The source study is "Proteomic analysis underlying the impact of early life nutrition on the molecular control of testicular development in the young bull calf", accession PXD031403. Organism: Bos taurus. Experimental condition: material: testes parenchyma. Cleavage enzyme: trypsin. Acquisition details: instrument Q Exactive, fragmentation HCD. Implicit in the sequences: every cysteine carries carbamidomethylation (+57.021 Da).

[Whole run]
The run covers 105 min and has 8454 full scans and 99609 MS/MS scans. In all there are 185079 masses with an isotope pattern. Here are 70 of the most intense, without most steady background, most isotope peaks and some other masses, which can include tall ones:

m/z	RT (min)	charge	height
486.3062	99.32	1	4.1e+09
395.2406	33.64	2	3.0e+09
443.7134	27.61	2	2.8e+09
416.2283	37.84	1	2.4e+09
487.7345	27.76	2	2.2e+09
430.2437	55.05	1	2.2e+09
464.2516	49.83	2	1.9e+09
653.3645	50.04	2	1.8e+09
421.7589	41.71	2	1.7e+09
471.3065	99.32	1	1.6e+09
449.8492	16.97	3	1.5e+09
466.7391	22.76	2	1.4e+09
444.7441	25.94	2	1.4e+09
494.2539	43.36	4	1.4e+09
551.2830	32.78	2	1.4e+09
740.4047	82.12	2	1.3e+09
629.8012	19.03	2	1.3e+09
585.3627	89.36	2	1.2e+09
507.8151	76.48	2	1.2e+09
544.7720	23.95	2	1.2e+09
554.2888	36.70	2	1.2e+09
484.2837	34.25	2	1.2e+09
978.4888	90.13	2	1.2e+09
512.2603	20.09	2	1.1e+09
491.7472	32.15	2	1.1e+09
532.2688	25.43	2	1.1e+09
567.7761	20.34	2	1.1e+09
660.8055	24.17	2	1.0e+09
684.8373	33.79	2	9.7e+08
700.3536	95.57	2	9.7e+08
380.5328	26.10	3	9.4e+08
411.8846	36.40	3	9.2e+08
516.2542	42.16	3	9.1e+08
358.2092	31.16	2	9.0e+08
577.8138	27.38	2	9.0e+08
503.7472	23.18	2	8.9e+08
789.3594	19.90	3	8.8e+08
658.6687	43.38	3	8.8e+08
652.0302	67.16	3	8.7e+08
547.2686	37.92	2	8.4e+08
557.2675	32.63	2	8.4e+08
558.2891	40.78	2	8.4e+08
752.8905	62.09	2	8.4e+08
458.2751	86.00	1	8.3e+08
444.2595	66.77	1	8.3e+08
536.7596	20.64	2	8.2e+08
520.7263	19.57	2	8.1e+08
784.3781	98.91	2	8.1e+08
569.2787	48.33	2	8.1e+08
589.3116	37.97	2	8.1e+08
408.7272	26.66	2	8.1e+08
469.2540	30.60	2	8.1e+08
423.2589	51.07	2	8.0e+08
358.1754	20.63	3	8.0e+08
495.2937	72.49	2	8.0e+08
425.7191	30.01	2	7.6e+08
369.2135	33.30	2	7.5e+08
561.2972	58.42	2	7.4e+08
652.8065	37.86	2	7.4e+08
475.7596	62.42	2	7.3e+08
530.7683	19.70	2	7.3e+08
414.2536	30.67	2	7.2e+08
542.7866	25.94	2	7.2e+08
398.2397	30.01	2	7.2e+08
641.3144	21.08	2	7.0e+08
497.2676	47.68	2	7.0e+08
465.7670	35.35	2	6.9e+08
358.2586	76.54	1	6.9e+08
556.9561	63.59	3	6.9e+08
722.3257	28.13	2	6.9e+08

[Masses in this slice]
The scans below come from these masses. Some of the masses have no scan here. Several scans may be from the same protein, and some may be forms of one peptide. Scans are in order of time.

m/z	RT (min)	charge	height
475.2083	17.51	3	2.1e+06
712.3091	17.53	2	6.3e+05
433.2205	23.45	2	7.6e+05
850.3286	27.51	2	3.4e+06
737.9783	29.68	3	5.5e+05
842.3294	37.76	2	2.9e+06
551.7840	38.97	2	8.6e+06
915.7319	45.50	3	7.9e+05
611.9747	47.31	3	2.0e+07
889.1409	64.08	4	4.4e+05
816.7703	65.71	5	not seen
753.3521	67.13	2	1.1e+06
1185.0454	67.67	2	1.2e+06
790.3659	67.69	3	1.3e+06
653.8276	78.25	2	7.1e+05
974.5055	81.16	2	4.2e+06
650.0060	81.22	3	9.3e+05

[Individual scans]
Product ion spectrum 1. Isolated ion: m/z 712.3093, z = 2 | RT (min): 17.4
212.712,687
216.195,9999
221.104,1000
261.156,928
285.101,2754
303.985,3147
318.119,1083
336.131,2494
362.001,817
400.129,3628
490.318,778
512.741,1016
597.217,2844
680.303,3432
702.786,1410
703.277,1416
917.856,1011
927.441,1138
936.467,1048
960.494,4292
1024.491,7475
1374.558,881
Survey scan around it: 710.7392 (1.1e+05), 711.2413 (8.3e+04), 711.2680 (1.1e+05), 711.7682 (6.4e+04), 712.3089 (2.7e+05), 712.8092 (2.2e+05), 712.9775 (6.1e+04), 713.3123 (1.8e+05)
Top candidate: HM[Oxidation]DPPPAPM[Oxidation]QDR
Estimated probability: 0.90
Protein: Microtubule associated protein 1B (MAP1B, A0A3Q1MTY6)
Peak labels: 1024.491 y9, 960.494 y9-CH4SO, 400.129 b3, 285.101 b2, 336.131 b3-CH4SO, 927.441 y8, 512.741 y9 2+, 221.104 b2-CH4SO

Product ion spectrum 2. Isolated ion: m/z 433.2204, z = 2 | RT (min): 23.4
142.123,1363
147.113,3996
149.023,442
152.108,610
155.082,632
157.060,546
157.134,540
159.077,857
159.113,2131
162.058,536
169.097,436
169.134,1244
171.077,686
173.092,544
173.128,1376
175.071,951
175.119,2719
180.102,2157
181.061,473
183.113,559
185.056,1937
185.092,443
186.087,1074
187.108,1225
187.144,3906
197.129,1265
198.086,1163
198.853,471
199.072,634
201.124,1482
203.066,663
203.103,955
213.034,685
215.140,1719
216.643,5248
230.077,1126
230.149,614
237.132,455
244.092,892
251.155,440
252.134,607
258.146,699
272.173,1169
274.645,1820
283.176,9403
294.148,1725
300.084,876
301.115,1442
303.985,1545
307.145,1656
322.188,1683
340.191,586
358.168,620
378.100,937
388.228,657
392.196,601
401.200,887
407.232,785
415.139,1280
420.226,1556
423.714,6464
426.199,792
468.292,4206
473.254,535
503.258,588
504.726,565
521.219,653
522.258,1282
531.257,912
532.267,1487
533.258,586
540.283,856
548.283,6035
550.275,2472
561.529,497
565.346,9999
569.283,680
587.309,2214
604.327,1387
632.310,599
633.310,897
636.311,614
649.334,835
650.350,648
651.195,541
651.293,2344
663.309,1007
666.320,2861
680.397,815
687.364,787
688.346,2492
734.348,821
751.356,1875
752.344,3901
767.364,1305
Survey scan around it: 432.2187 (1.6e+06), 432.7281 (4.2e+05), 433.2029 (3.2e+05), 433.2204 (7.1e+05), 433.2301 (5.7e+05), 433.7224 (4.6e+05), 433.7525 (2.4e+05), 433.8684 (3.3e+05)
Top candidate: LTEDIM[Oxidation]K
Estimated probability: 0.99
Protein: Interferon regulatory factor 1 (IRF1, Q3SZP0)
Peak labels: 147.113 y1, 187.144 a2, 752.344 y6, 688.346 y6-CH4SO, 651.293 y5, 294.148 y2, 215.140 b2, 522.258 y4, 197.129 b2-H2O, 734.348 y6-H2O, 407.232 y3, 230.149 y2-CH4SO
Likely interfering peptide: AGGDPPVPR, 2+, precursor 433.23. Ions: 175.119 y1, 186.087 b3, 272.173 y2, 301.115 b4, 468.292 y4, 565.346 y5

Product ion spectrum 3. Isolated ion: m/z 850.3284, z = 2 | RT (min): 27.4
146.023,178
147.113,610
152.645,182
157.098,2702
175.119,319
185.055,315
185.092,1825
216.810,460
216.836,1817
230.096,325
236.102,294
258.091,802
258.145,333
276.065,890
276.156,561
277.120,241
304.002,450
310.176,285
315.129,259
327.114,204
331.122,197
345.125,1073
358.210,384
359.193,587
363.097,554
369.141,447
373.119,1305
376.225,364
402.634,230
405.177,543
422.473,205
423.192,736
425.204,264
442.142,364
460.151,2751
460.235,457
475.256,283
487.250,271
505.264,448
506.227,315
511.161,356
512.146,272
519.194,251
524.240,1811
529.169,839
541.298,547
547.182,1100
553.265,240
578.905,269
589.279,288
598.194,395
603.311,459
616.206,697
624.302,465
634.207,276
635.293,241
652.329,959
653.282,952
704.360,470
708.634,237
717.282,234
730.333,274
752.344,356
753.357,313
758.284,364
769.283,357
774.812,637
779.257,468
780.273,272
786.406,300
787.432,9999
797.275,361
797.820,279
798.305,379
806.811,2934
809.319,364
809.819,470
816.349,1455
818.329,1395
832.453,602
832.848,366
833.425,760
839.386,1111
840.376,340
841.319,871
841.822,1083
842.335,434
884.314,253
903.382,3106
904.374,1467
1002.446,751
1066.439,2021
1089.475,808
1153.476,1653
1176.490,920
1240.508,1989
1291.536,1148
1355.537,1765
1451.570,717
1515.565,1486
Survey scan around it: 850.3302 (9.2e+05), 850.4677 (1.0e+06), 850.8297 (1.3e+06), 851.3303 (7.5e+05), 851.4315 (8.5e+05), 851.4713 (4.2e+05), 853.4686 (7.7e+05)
Top candidate: SPCDSSYSYETM[Oxidation]EK
Estimated probability: 0.99
Protein: Microtubule associated protein 1B (MAP1B, A0A3Q1MTY6)
Peak labels: 903.382 y7, 806.811 y13 2+, 460.151 b4, 157.098 a2, 1066.439 y8, 1240.508 y10, 185.092 b2, 524.240 y4, 1355.537 y11, 1153.476 y9, 1515.565 y12, 816.349 y6, 818.329 p-CH4SO 2+, 373.119 int. PCD, 1291.536 y11-CH4SO, 839.386 y7-CH4SO, 547.182 b5, 841.822 p-NH3 2+, 345.125 b3, 653.282 y5, 276.065 int. CD, 841.319 p-H2O 2+, 529.169 b5-H2O, 1089.475 y9-CH4SO, 258.091 int. PC, 1002.446 y8-CH4SO, 423.192 y3, 1451.570 y12-CH4SO, 616.206 b6-H2O, 774.812 y13-CH4SO 2+, 147.113 y1, 359.193 y3-CH4SO, 276.156 y2, 363.097 int. CDS, 405.177 y3-H2O, 798.305 y13-NH3 2+, 442.142 b4-H2O, 758.284 y12 2+, 797.275 b7, 769.283 a7, 752.344 y6-CH4SO, 258.145 y2-H2O, 230.096 int. PC-CO, 506.227 y4-H2O, 884.314 b8, 327.114 b3-H2O

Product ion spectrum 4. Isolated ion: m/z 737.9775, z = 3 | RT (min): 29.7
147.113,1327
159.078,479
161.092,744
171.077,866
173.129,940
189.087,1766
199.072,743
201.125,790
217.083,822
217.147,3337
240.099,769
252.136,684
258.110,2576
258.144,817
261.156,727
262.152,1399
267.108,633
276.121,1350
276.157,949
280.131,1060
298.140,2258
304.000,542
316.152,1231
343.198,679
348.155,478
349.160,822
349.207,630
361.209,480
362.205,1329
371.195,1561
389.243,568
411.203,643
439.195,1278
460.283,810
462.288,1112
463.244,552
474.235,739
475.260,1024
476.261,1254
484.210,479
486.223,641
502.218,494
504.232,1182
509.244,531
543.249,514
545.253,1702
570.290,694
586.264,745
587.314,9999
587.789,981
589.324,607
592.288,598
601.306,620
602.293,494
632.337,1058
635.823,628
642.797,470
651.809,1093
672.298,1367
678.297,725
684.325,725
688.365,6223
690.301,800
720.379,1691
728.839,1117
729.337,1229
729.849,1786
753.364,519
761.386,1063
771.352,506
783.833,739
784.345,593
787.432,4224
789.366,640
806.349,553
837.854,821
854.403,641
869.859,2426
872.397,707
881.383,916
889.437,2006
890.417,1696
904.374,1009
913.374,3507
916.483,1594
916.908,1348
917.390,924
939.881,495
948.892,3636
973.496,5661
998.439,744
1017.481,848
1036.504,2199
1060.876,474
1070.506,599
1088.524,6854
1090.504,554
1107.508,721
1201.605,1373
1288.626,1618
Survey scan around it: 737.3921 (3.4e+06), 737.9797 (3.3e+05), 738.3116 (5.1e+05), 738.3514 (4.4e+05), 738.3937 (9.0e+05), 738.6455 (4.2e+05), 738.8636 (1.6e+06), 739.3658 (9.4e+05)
Top candidate: ESVASGDDRAEEDM[Oxidation]DEALEK
Estimated probability: 0.99
Protein: Microtubule associated protein 1B (MAP1B, A0A3Q1MTY6)
Peak labels: 948.892 y17 2+, 913.374 y16 2+, 869.859 y15 2+, 298.140 b3-H2O, 189.087 a2, 147.113 y1, 316.152 b3, 904.374 y16-H2O 2+, 276.157 y2, 917.390 b9, 881.383 y16-CH4SO 2+, 217.083 b2, 258.144 y2-H2O, 460.283 y4, 998.439 y18 2+, 199.072 b2-H2O, 783.833 y13 2+, 589.324 y5, 389.243 y3, 939.881 y17-H2O 2+

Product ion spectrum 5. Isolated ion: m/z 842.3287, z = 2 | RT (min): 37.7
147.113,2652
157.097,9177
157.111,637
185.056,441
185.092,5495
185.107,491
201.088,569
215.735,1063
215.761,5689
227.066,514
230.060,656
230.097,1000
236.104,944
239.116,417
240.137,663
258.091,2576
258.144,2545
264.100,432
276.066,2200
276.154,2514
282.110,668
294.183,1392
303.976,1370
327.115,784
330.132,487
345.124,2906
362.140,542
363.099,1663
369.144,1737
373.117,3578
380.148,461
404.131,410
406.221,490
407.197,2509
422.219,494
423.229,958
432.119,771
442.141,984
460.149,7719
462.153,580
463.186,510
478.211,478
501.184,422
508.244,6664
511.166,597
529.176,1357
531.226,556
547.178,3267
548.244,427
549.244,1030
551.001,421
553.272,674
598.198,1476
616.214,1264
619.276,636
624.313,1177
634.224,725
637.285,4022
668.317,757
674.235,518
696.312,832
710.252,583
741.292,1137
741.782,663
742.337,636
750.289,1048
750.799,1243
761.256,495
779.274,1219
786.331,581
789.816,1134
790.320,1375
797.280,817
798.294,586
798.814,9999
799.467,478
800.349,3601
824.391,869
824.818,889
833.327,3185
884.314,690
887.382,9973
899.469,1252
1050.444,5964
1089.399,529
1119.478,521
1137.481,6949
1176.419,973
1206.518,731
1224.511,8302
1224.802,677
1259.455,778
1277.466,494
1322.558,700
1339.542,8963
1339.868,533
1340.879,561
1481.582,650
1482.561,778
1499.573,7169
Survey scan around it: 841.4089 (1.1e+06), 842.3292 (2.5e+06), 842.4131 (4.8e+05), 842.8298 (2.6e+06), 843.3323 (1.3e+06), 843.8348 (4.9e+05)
Relative to scan 3, the neutral mass is about 16.00 Da lighter. Recurring here: that scan's b2, b3, b4, b5, b7, b8, y1 and y2. Shifted by that mass: scan 3's y3 to 407.197, y4 to 508.244, y5 to 637.285, y6 to 800.349, y7 to 887.382.
Top candidate: SPCDSSYSYETMEK
Estimated probability: 0.99
Protein: Microtubule associated protein 1B (MAP1B, A0A3Q1MTY6)
Peak labels: 798.814 y13 2+, 887.382 y7, 157.097 a2, 1339.542 y11, 1224.511 y10, 460.149 b4, 1499.573 y12, 1137.481 y9, 508.244 y4, 1050.444 y8, 185.092 b2, 637.285 y5, 800.349 y6, 373.117 int. PCD, 547.178 b5, 833.327 p-H2O 2+, 345.124 b3, 147.113 y1, 258.091 int. PC, 258.144 y2-H2O, 276.154 y2, 407.197 y3, 276.066 int. CD, 363.099 int. CDS, 790.320 y13-H2O 2+ isotope, 529.176 b5-H2O, 779.274 b7-H2O, 741.292 y12-H2O 2+, 789.816 y13-H2O 2+, 750.289 y12 2+, 230.097 int. PC-CO, 442.141 b4-H2O, 1176.419 b10, 797.280 b7, 327.115 b3-H2O, 1259.455 b11-H2O, 1482.561 y12-NH3, 634.224 b6, 884.314 b8, 741.782 y12-NH3 2+, 619.276 y5-H2O, 710.252 int. PCDSSY, 362.140 int. ETM, 1119.478 y9-H2O, 1277.466 b11, 380.148 int. SYE

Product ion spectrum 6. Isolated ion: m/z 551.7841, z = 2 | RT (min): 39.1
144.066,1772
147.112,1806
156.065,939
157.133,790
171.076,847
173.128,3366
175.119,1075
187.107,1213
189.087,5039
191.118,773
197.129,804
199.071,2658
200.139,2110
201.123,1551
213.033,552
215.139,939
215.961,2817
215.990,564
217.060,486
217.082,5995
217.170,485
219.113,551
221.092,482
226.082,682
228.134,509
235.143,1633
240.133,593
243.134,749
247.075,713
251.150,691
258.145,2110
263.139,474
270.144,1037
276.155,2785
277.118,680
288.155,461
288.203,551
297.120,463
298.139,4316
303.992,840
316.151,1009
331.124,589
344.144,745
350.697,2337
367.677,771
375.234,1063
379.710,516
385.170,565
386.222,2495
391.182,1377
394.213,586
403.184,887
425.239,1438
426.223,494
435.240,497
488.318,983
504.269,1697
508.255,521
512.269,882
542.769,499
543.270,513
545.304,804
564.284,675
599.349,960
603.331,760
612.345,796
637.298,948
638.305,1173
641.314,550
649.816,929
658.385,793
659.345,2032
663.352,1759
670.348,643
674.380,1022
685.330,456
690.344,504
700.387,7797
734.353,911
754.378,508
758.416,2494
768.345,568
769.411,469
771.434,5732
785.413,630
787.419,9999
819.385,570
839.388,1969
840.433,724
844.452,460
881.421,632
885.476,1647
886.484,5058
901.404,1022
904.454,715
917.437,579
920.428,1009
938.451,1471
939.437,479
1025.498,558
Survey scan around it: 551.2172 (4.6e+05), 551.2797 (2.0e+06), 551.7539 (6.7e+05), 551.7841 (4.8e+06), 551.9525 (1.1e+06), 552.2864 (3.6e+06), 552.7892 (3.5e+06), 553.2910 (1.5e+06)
Top candidate: DTVSPVLDEK
Estimated probability: 0.99
Protein: Microtubule associated protein 1B (MAP1B, A0A3Q1MTY6)
Peak labels: 787.419 y7, 700.387 y6, 217.082 b2, 886.484 y8, 189.087 a2, 298.139 b3-H2O, 173.128 int. TV-CO, 276.155 y2, 199.071 b2-H2O, 350.697 y6 2+, 258.145 y2-H2O, 147.112 y1, 504.269 y4, 201.123 int. TV, 938.451 b9-H2O, 425.239 int. PVLD, 391.182 y3, 187.107 int. VS, 316.151 b3, 403.184 b4, 197.129 int. PV, 603.331 y5, 394.213 y7 2+, 385.170 b4-H2O, 543.270 p-NH3 2+, 769.411 y7-H2O, 288.155 a3

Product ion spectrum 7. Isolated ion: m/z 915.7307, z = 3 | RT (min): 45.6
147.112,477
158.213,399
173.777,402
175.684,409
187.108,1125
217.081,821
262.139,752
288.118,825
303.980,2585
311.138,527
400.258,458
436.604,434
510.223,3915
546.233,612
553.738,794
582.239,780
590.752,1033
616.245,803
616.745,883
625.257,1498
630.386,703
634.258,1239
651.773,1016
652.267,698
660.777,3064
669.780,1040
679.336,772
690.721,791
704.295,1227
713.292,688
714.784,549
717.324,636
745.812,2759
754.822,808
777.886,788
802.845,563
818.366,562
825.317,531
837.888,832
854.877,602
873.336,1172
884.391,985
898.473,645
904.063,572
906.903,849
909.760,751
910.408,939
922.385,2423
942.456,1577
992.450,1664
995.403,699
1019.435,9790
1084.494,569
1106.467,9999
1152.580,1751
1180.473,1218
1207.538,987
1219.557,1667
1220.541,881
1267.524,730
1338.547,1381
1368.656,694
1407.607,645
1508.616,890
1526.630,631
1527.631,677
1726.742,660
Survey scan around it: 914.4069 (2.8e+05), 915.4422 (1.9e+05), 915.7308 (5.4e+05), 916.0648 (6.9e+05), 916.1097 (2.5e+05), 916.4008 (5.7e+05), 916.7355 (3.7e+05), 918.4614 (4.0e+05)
Top candidate: TDATDGRDYNASASTISPPSSMEEDK
Estimated probability: 0.99
Protein: Microtubule associated protein 1B (MAP1B, A0A3Q1MTY6)
Peak labels: 1106.467 y10, 1019.435 y9, 510.223 y9 2+, 660.777 b13-H2O 2+, 922.385 y8, 1219.557 y11, 625.257 b12-H2O 2+, 1338.547 b13, 634.258 b12 2+, 704.295 b14-H2O 2+, 1180.473 b11, 669.780 b13 2+, 590.752 b11 2+, 1508.616 b15-H2O, 1220.541 y23-H2O 2+, 288.118 b3, 217.081 b2, 754.822 b15-H2O 2+, 553.738 y10 2+, 582.239 b11-NH3 2+, 262.139 y2, 1267.524 b12, 995.403 b9, 713.292 b14 2+, 1527.631 b15 isotope, 1726.742 b17, 1407.607 y13, 717.324 b7, 1526.630 b15, 546.233 b10-H2O 2+, 854.877 b17-H2O 2+, 1084.494 y20-NH3 2+, 825.317 y7, 147.112 y1

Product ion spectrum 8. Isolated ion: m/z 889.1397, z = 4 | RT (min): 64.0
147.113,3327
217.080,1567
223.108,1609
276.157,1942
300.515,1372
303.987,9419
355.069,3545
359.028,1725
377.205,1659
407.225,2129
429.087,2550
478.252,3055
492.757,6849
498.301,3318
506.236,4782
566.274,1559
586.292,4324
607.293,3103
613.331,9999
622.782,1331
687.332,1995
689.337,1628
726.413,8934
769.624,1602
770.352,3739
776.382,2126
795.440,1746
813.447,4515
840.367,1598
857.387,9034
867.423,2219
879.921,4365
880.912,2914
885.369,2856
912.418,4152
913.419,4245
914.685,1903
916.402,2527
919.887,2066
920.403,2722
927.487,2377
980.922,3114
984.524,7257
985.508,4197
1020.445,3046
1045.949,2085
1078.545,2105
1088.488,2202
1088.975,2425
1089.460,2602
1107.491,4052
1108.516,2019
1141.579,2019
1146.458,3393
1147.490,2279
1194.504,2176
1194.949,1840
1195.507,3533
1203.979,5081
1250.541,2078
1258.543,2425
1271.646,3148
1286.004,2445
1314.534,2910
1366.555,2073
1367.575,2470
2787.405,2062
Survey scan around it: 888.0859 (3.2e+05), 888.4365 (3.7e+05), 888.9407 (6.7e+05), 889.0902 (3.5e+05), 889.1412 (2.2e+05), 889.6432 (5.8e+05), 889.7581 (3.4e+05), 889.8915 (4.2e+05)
Top candidate: RLLDDISNGYDDSEEGGHTLGDSSYSYETTEK
Estimated probability: 0.99
Protein: Microtubule associated protein 1B (MAP1B, A0A3Q1MTY6)
Peak labels: 613.331 b5, 857.387 y7, 726.413 b6, 984.524 b9, 492.757 b9 2+, 1203.979 y22 2+, 813.447 b7, 1107.491 y9, 770.352 y6, 1146.458 y21 2+, 147.113 y1, 498.301 b4, 980.922 y18 2+, 607.293 y5, 478.252 y4, 1020.445 y8, 1089.460 y9-H2O, 916.402 y17 2+, 1088.975 y20 2+, 1258.543 b24-H2O 2+, 927.487 b8, 1194.504 y10, 407.225 b7 2+, 1366.555 y12, 276.157 y2, 795.440 b7-H2O, 377.205 y3, 840.367 y7-NH3, 217.080 int. SE

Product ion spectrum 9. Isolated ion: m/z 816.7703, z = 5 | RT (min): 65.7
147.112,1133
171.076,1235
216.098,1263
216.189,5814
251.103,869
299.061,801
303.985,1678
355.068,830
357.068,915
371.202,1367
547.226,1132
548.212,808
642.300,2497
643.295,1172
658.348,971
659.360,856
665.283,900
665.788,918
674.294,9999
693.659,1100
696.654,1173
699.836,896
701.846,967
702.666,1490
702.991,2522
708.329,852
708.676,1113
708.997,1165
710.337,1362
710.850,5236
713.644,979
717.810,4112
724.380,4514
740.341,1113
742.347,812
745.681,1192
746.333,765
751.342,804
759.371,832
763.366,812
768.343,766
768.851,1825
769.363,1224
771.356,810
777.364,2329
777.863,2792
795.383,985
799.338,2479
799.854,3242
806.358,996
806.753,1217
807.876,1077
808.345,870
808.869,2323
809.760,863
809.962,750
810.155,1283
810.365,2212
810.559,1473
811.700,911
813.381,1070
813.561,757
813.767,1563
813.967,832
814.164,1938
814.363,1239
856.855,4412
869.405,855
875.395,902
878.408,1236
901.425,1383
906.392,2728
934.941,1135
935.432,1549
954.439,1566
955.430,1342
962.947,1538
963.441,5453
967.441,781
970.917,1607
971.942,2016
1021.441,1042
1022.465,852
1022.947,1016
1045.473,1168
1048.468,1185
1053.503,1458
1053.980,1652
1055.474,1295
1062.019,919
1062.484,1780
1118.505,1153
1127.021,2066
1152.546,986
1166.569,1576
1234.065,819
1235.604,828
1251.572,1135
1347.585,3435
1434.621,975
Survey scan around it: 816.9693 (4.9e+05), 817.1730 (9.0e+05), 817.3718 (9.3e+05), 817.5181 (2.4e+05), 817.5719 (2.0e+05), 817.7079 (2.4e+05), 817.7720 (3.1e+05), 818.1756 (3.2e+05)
Top candidate: [Gln->pyro-Glu]-QSPDHPTVGAGM[Oxidation]LHITENGPTEVDYSPSDM[Oxidation]QDSSLSHK
Estimated probability: 0.90
Protein: Microtubule associated protein 1B (MAP1B, A0A3Q1MTY6)
Peak labels: 674.294 y12 2+, 856.855 y15 2+, 717.810 y13 2+, 1347.585 y12, 906.392 y16 2+, 642.300 y12-CH4SO 2+, 799.338 y14 2+, 970.917 y17 2+, 901.425 y8, 371.202 y3, 955.430 b10-H2O, 171.076 a2, 1048.468 y9, 147.112 y1, 1021.441 y18 2+, 713.644 y19 3+, 1434.621 y13, 658.348 y6, 665.788 y12-NH3 2+, 665.283 y12-H2O 2+, 548.212 b5

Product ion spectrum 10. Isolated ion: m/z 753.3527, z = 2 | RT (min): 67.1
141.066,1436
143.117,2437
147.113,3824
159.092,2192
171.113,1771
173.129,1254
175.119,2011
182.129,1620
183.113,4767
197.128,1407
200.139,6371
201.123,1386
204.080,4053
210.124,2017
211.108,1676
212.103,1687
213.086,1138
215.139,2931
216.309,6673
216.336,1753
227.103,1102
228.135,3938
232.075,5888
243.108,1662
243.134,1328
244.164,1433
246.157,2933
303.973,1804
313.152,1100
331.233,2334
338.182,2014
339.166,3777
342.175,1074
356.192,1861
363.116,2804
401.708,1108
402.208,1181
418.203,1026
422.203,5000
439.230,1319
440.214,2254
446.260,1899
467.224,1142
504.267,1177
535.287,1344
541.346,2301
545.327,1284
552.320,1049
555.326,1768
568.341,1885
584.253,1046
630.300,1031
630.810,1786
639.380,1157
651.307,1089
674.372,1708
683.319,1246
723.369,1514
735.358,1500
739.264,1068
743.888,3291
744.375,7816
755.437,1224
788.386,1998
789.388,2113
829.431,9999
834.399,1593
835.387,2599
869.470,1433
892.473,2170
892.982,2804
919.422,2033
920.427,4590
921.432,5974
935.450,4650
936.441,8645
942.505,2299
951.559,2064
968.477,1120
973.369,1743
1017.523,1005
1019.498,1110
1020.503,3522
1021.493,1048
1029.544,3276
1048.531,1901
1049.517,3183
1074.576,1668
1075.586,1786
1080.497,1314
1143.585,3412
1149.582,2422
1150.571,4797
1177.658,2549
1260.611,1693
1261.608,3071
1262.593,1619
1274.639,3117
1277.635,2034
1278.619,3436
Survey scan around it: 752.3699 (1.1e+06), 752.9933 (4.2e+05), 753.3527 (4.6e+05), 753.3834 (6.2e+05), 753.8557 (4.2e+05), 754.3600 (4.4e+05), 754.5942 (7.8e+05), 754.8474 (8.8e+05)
Top candidate: CAMNSLPDIEEVK
Estimated probability: 0.99
Protein: Interferon regulatory factor 1 (IRF1, Q3SZP0)
Peak labels: 829.431 y7, 232.075 b2, 204.080 a2, 147.113 y1, 1143.585 y10, 1029.544 y9, 1274.639 y11, 363.116 b3, 504.267 y4

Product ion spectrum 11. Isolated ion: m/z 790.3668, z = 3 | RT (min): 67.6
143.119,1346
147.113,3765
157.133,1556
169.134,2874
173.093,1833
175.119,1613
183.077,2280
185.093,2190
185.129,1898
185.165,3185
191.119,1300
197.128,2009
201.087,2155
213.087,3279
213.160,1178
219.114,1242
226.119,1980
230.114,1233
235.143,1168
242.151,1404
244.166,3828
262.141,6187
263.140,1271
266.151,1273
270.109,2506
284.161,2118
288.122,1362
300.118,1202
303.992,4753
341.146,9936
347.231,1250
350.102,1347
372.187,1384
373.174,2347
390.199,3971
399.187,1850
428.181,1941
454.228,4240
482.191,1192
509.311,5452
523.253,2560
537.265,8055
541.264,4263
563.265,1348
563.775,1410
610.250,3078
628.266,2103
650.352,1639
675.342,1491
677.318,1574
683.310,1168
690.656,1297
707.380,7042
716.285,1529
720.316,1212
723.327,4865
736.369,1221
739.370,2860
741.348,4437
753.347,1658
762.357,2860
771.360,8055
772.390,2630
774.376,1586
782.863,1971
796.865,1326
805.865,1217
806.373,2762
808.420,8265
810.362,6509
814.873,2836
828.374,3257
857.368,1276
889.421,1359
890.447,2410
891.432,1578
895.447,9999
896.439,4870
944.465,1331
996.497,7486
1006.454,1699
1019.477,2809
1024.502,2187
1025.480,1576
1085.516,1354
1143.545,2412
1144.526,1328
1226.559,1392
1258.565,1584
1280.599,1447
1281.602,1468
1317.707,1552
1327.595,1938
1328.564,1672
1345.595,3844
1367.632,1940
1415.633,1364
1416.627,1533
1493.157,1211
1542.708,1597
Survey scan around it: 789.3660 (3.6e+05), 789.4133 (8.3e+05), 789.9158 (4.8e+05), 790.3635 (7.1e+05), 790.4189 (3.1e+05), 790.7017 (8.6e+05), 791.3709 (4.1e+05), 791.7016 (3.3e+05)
Top candidate: EASPDQISPVSDM[Oxidation]TSTGLFQDK
Estimated probability: 0.99
Protein: Microtubule associated protein 1B (MAP1B, A0A3Q1MTY6)
Peak labels: 895.447 y8, 341.146 int. PDQ, 808.420 y7, 537.265 y4, 771.360 y14 2+, 996.497 y9, 707.380 y6, 810.362 b8-H2O, 262.141 y2, 723.327 b7-H2O, 741.348 b7, 541.264 int. PDQIS, 454.228 int. PDQI, 390.199 y3, 1345.595 y12, 147.113 y1, 213.087 int. PD, 828.374 b8, 610.250 b6-H2O, 169.134 int. PV-CO, 762.357 y14-H2O 2+, 814.873 y15 2+, 806.373 y15-NH3 2+, 270.109 b3-H2O, 1143.545 y10, 373.174 y3-NH3, 183.077 b2-H2O, 185.093 int. SP, 1024.502 b10, 201.087 b2, 284.161 int. SPV, 628.266 b6, 197.128 int. PV, 428.181 int. SPDQ, 1327.595 y12-H2O, 399.187 int. PVSD, 173.093 a2, 1328.564 y12-NH3, 650.352 y5, 1258.565 y11, 1281.602 y12-CH4SO, 242.151 int. QI, 1226.559 b12, 372.187 y3-H2O, 288.122 b3, 563.265 y10-H2O 2+, 350.102 int. SDM[Oxidation], 266.151 int. SPV-H2O, 805.865 y15-H2O 2+, 300.118 int. SPD, 482.191 b5-H2O

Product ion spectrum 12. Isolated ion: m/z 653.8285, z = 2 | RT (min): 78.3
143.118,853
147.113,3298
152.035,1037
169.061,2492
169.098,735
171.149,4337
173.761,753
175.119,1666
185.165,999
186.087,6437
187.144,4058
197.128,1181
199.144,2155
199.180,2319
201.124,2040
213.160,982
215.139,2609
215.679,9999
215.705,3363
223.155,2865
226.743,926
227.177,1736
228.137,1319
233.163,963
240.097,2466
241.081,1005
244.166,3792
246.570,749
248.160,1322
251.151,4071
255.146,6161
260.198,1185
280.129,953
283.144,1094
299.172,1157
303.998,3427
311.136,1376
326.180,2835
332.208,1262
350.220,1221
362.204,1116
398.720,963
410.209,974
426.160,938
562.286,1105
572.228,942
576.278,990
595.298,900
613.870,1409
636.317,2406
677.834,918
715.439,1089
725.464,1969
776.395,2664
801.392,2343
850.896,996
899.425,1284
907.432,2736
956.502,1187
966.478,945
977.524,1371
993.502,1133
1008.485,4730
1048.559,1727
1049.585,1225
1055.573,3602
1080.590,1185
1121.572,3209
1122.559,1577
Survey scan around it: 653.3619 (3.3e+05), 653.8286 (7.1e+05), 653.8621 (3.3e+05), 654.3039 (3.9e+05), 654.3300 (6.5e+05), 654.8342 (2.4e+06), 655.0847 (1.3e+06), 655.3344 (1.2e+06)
Top candidate: GQITMWDLASGK
Estimated probability: 0.99
Protein: Vacuolar protein sorting-associated protein 8 homolog (VPS8, A0A3Q1MA47)
Peak labels: 186.087 b2, 1008.485 y9, 147.113 y1, 1121.572 y10, 907.432 y8, 776.395 y7, 169.061 b2-NH3, 299.172 b3, 362.204 y4

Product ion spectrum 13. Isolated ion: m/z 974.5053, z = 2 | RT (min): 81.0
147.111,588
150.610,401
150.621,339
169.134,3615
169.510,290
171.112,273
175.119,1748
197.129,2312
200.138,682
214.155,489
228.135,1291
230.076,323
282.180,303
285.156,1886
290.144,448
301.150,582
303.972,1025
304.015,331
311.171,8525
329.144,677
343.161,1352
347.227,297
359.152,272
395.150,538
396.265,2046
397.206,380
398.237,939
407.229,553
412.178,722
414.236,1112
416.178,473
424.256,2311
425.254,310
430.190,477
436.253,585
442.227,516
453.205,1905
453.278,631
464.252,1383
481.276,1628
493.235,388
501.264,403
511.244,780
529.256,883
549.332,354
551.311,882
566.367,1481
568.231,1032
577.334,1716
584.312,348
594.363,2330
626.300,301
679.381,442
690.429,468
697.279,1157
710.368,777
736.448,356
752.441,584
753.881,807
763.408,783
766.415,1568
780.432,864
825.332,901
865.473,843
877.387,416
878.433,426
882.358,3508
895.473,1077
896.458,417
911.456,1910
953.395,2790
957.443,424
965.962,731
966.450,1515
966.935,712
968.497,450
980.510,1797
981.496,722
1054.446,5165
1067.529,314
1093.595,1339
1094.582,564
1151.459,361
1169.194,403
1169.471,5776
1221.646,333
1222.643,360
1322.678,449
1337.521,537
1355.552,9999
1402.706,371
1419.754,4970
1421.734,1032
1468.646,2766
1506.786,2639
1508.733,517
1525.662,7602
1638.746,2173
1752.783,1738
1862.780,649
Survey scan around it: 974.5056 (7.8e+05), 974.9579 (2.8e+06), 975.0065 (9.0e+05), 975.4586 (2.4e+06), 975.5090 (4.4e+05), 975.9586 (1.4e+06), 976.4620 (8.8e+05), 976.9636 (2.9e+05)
Top candidate: LGGDVSPTQIDVSQFGSLK
Estimated probability: 0.99
Protein: Microtubule associated protein 1B (MAP1B, A0A3Q1MTY6)
Peak labels: 1419.754 y13, 1506.786 y14, 980.510 y9, 766.415 y7, 343.161 b4, 1093.595 y10, 228.135 b3, 529.256 b6, 551.311 y5, 865.473 y8, 753.881 y14 2+, 511.244 b6-H2O, 710.368 y13 2+, 200.138 a3, 147.111 y1, 442.227 b5, 968.497 b10, 1322.678 y12, 679.381 y6, 501.264 a6, 1402.706 y13-NH3, 1222.643 y11 isotope, 1221.646 y11, 626.300 b7, 347.227 y3, 171.112 b2

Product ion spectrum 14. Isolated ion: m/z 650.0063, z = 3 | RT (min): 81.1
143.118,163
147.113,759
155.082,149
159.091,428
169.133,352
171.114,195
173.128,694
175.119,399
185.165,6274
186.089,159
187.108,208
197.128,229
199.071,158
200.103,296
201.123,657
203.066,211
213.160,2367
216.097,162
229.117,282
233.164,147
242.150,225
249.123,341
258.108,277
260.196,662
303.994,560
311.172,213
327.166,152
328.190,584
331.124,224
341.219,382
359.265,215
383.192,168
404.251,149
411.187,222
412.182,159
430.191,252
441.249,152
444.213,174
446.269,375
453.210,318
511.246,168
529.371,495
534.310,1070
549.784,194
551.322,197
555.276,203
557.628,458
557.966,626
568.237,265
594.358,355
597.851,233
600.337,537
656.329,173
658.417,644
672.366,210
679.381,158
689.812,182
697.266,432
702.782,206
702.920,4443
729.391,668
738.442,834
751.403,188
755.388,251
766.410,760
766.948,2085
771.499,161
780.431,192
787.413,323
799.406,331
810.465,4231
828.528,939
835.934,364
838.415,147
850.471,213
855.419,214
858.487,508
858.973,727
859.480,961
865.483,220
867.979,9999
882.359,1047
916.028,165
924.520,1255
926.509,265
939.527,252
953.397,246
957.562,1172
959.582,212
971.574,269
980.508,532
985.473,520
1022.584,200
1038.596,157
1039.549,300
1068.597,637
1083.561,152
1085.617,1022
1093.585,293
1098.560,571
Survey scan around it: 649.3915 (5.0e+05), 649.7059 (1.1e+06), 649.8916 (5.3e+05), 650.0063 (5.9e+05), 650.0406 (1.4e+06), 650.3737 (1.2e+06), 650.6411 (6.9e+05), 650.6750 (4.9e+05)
Same neutral mass as scan 13, at another charge and at about the same time. The peaks in common include scan 13's b2, y1, y5, y6, y7, y8, y9 and y10.
Top candidate: LGGDVSPTQIDVSQFGSLK
Estimated probability: 0.90
Protein: Microtubule associated protein 1B (MAP1B, A0A3Q1MTY6)
Peak labels: 766.410 y7, 147.113 y1, 260.196 y2, 980.508 y9, 1093.585 y10, 865.483 y8, 855.419 b9, 551.322 y5, 171.114 b2, 511.246 b6-H2O, 143.118 a2, 679.381 y6, 404.251 y4
Likely interfering peptide: VIQEGLEGLVLK, 2+, precursor 649.39. Ions: 213.160 b2, 341.219 b3, 359.265 y3, 529.371 y5, 658.417 y6, 771.499 y7, 957.562 y9, 1085.617 y10

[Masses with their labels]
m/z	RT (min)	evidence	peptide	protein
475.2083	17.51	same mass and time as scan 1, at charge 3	HM[Oxidation]DPPPAPM[Oxidation]QDR	MAP1B
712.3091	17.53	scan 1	HM[Oxidation]DPPPAPM[Oxidation]QDR	MAP1B
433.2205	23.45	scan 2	LTEDIM[Oxidation]K	IRF1
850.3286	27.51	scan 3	SPCDSSYSYETM[Oxidation]EK	MAP1B
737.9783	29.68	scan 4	ESVASGDDRAEEDM[Oxidation]DEALEK	MAP1B
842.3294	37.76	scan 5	SPCDSSYSYETMEK	MAP1B
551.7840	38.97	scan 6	DTVSPVLDEK	MAP1B
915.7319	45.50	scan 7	TDATDGRDYNASASTISPPSSMEEDK	MAP1B
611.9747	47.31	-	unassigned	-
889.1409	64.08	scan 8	RLLDDISNGYDDSEEGGHTLGDSSYSYETTEK	MAP1B
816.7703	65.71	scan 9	[Gln->pyro-Glu]-QSPDHPTVGAGM[Oxidation]LHITENGPTEVDYSPSDM[Oxidation]QDSSLSHK	MAP1B
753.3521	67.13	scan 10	CAMNSLPDIEEVK	IRF1
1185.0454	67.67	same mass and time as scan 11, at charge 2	EASPDQISPVSDM[Oxidation]TSTGLFQDK	MAP1B
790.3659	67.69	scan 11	EASPDQISPVSDM[Oxidation]TSTGLFQDK	MAP1B
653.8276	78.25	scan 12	GQITMWDLASGK	VPS8
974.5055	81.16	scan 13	LGGDVSPTQIDVSQFGSLK	MAP1B
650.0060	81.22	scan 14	LGGDVSPTQIDVSQFGSLK	MAP1B

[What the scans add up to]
- Scans 1, 3, 4, 5, 6, 7, 8, 9, 11, 13 and 14: 9 peptides of Microtubule associated protein 1B (MAP1B, A0A3Q1MTY6). These scans cover residues 988-1007, 1183-1208, 1235-1244, 1430-1451, 1491-1509, 1660-1697, 1910-1923, 1977-2008 and 2192-2203 of its 2463 residues.
- Scans 2 and 10: 2 peptides of Interferon regulatory factor 1 (IRF1, Q3SZP0). These scans cover residues 83-95 and 234-240 of its 322 residues.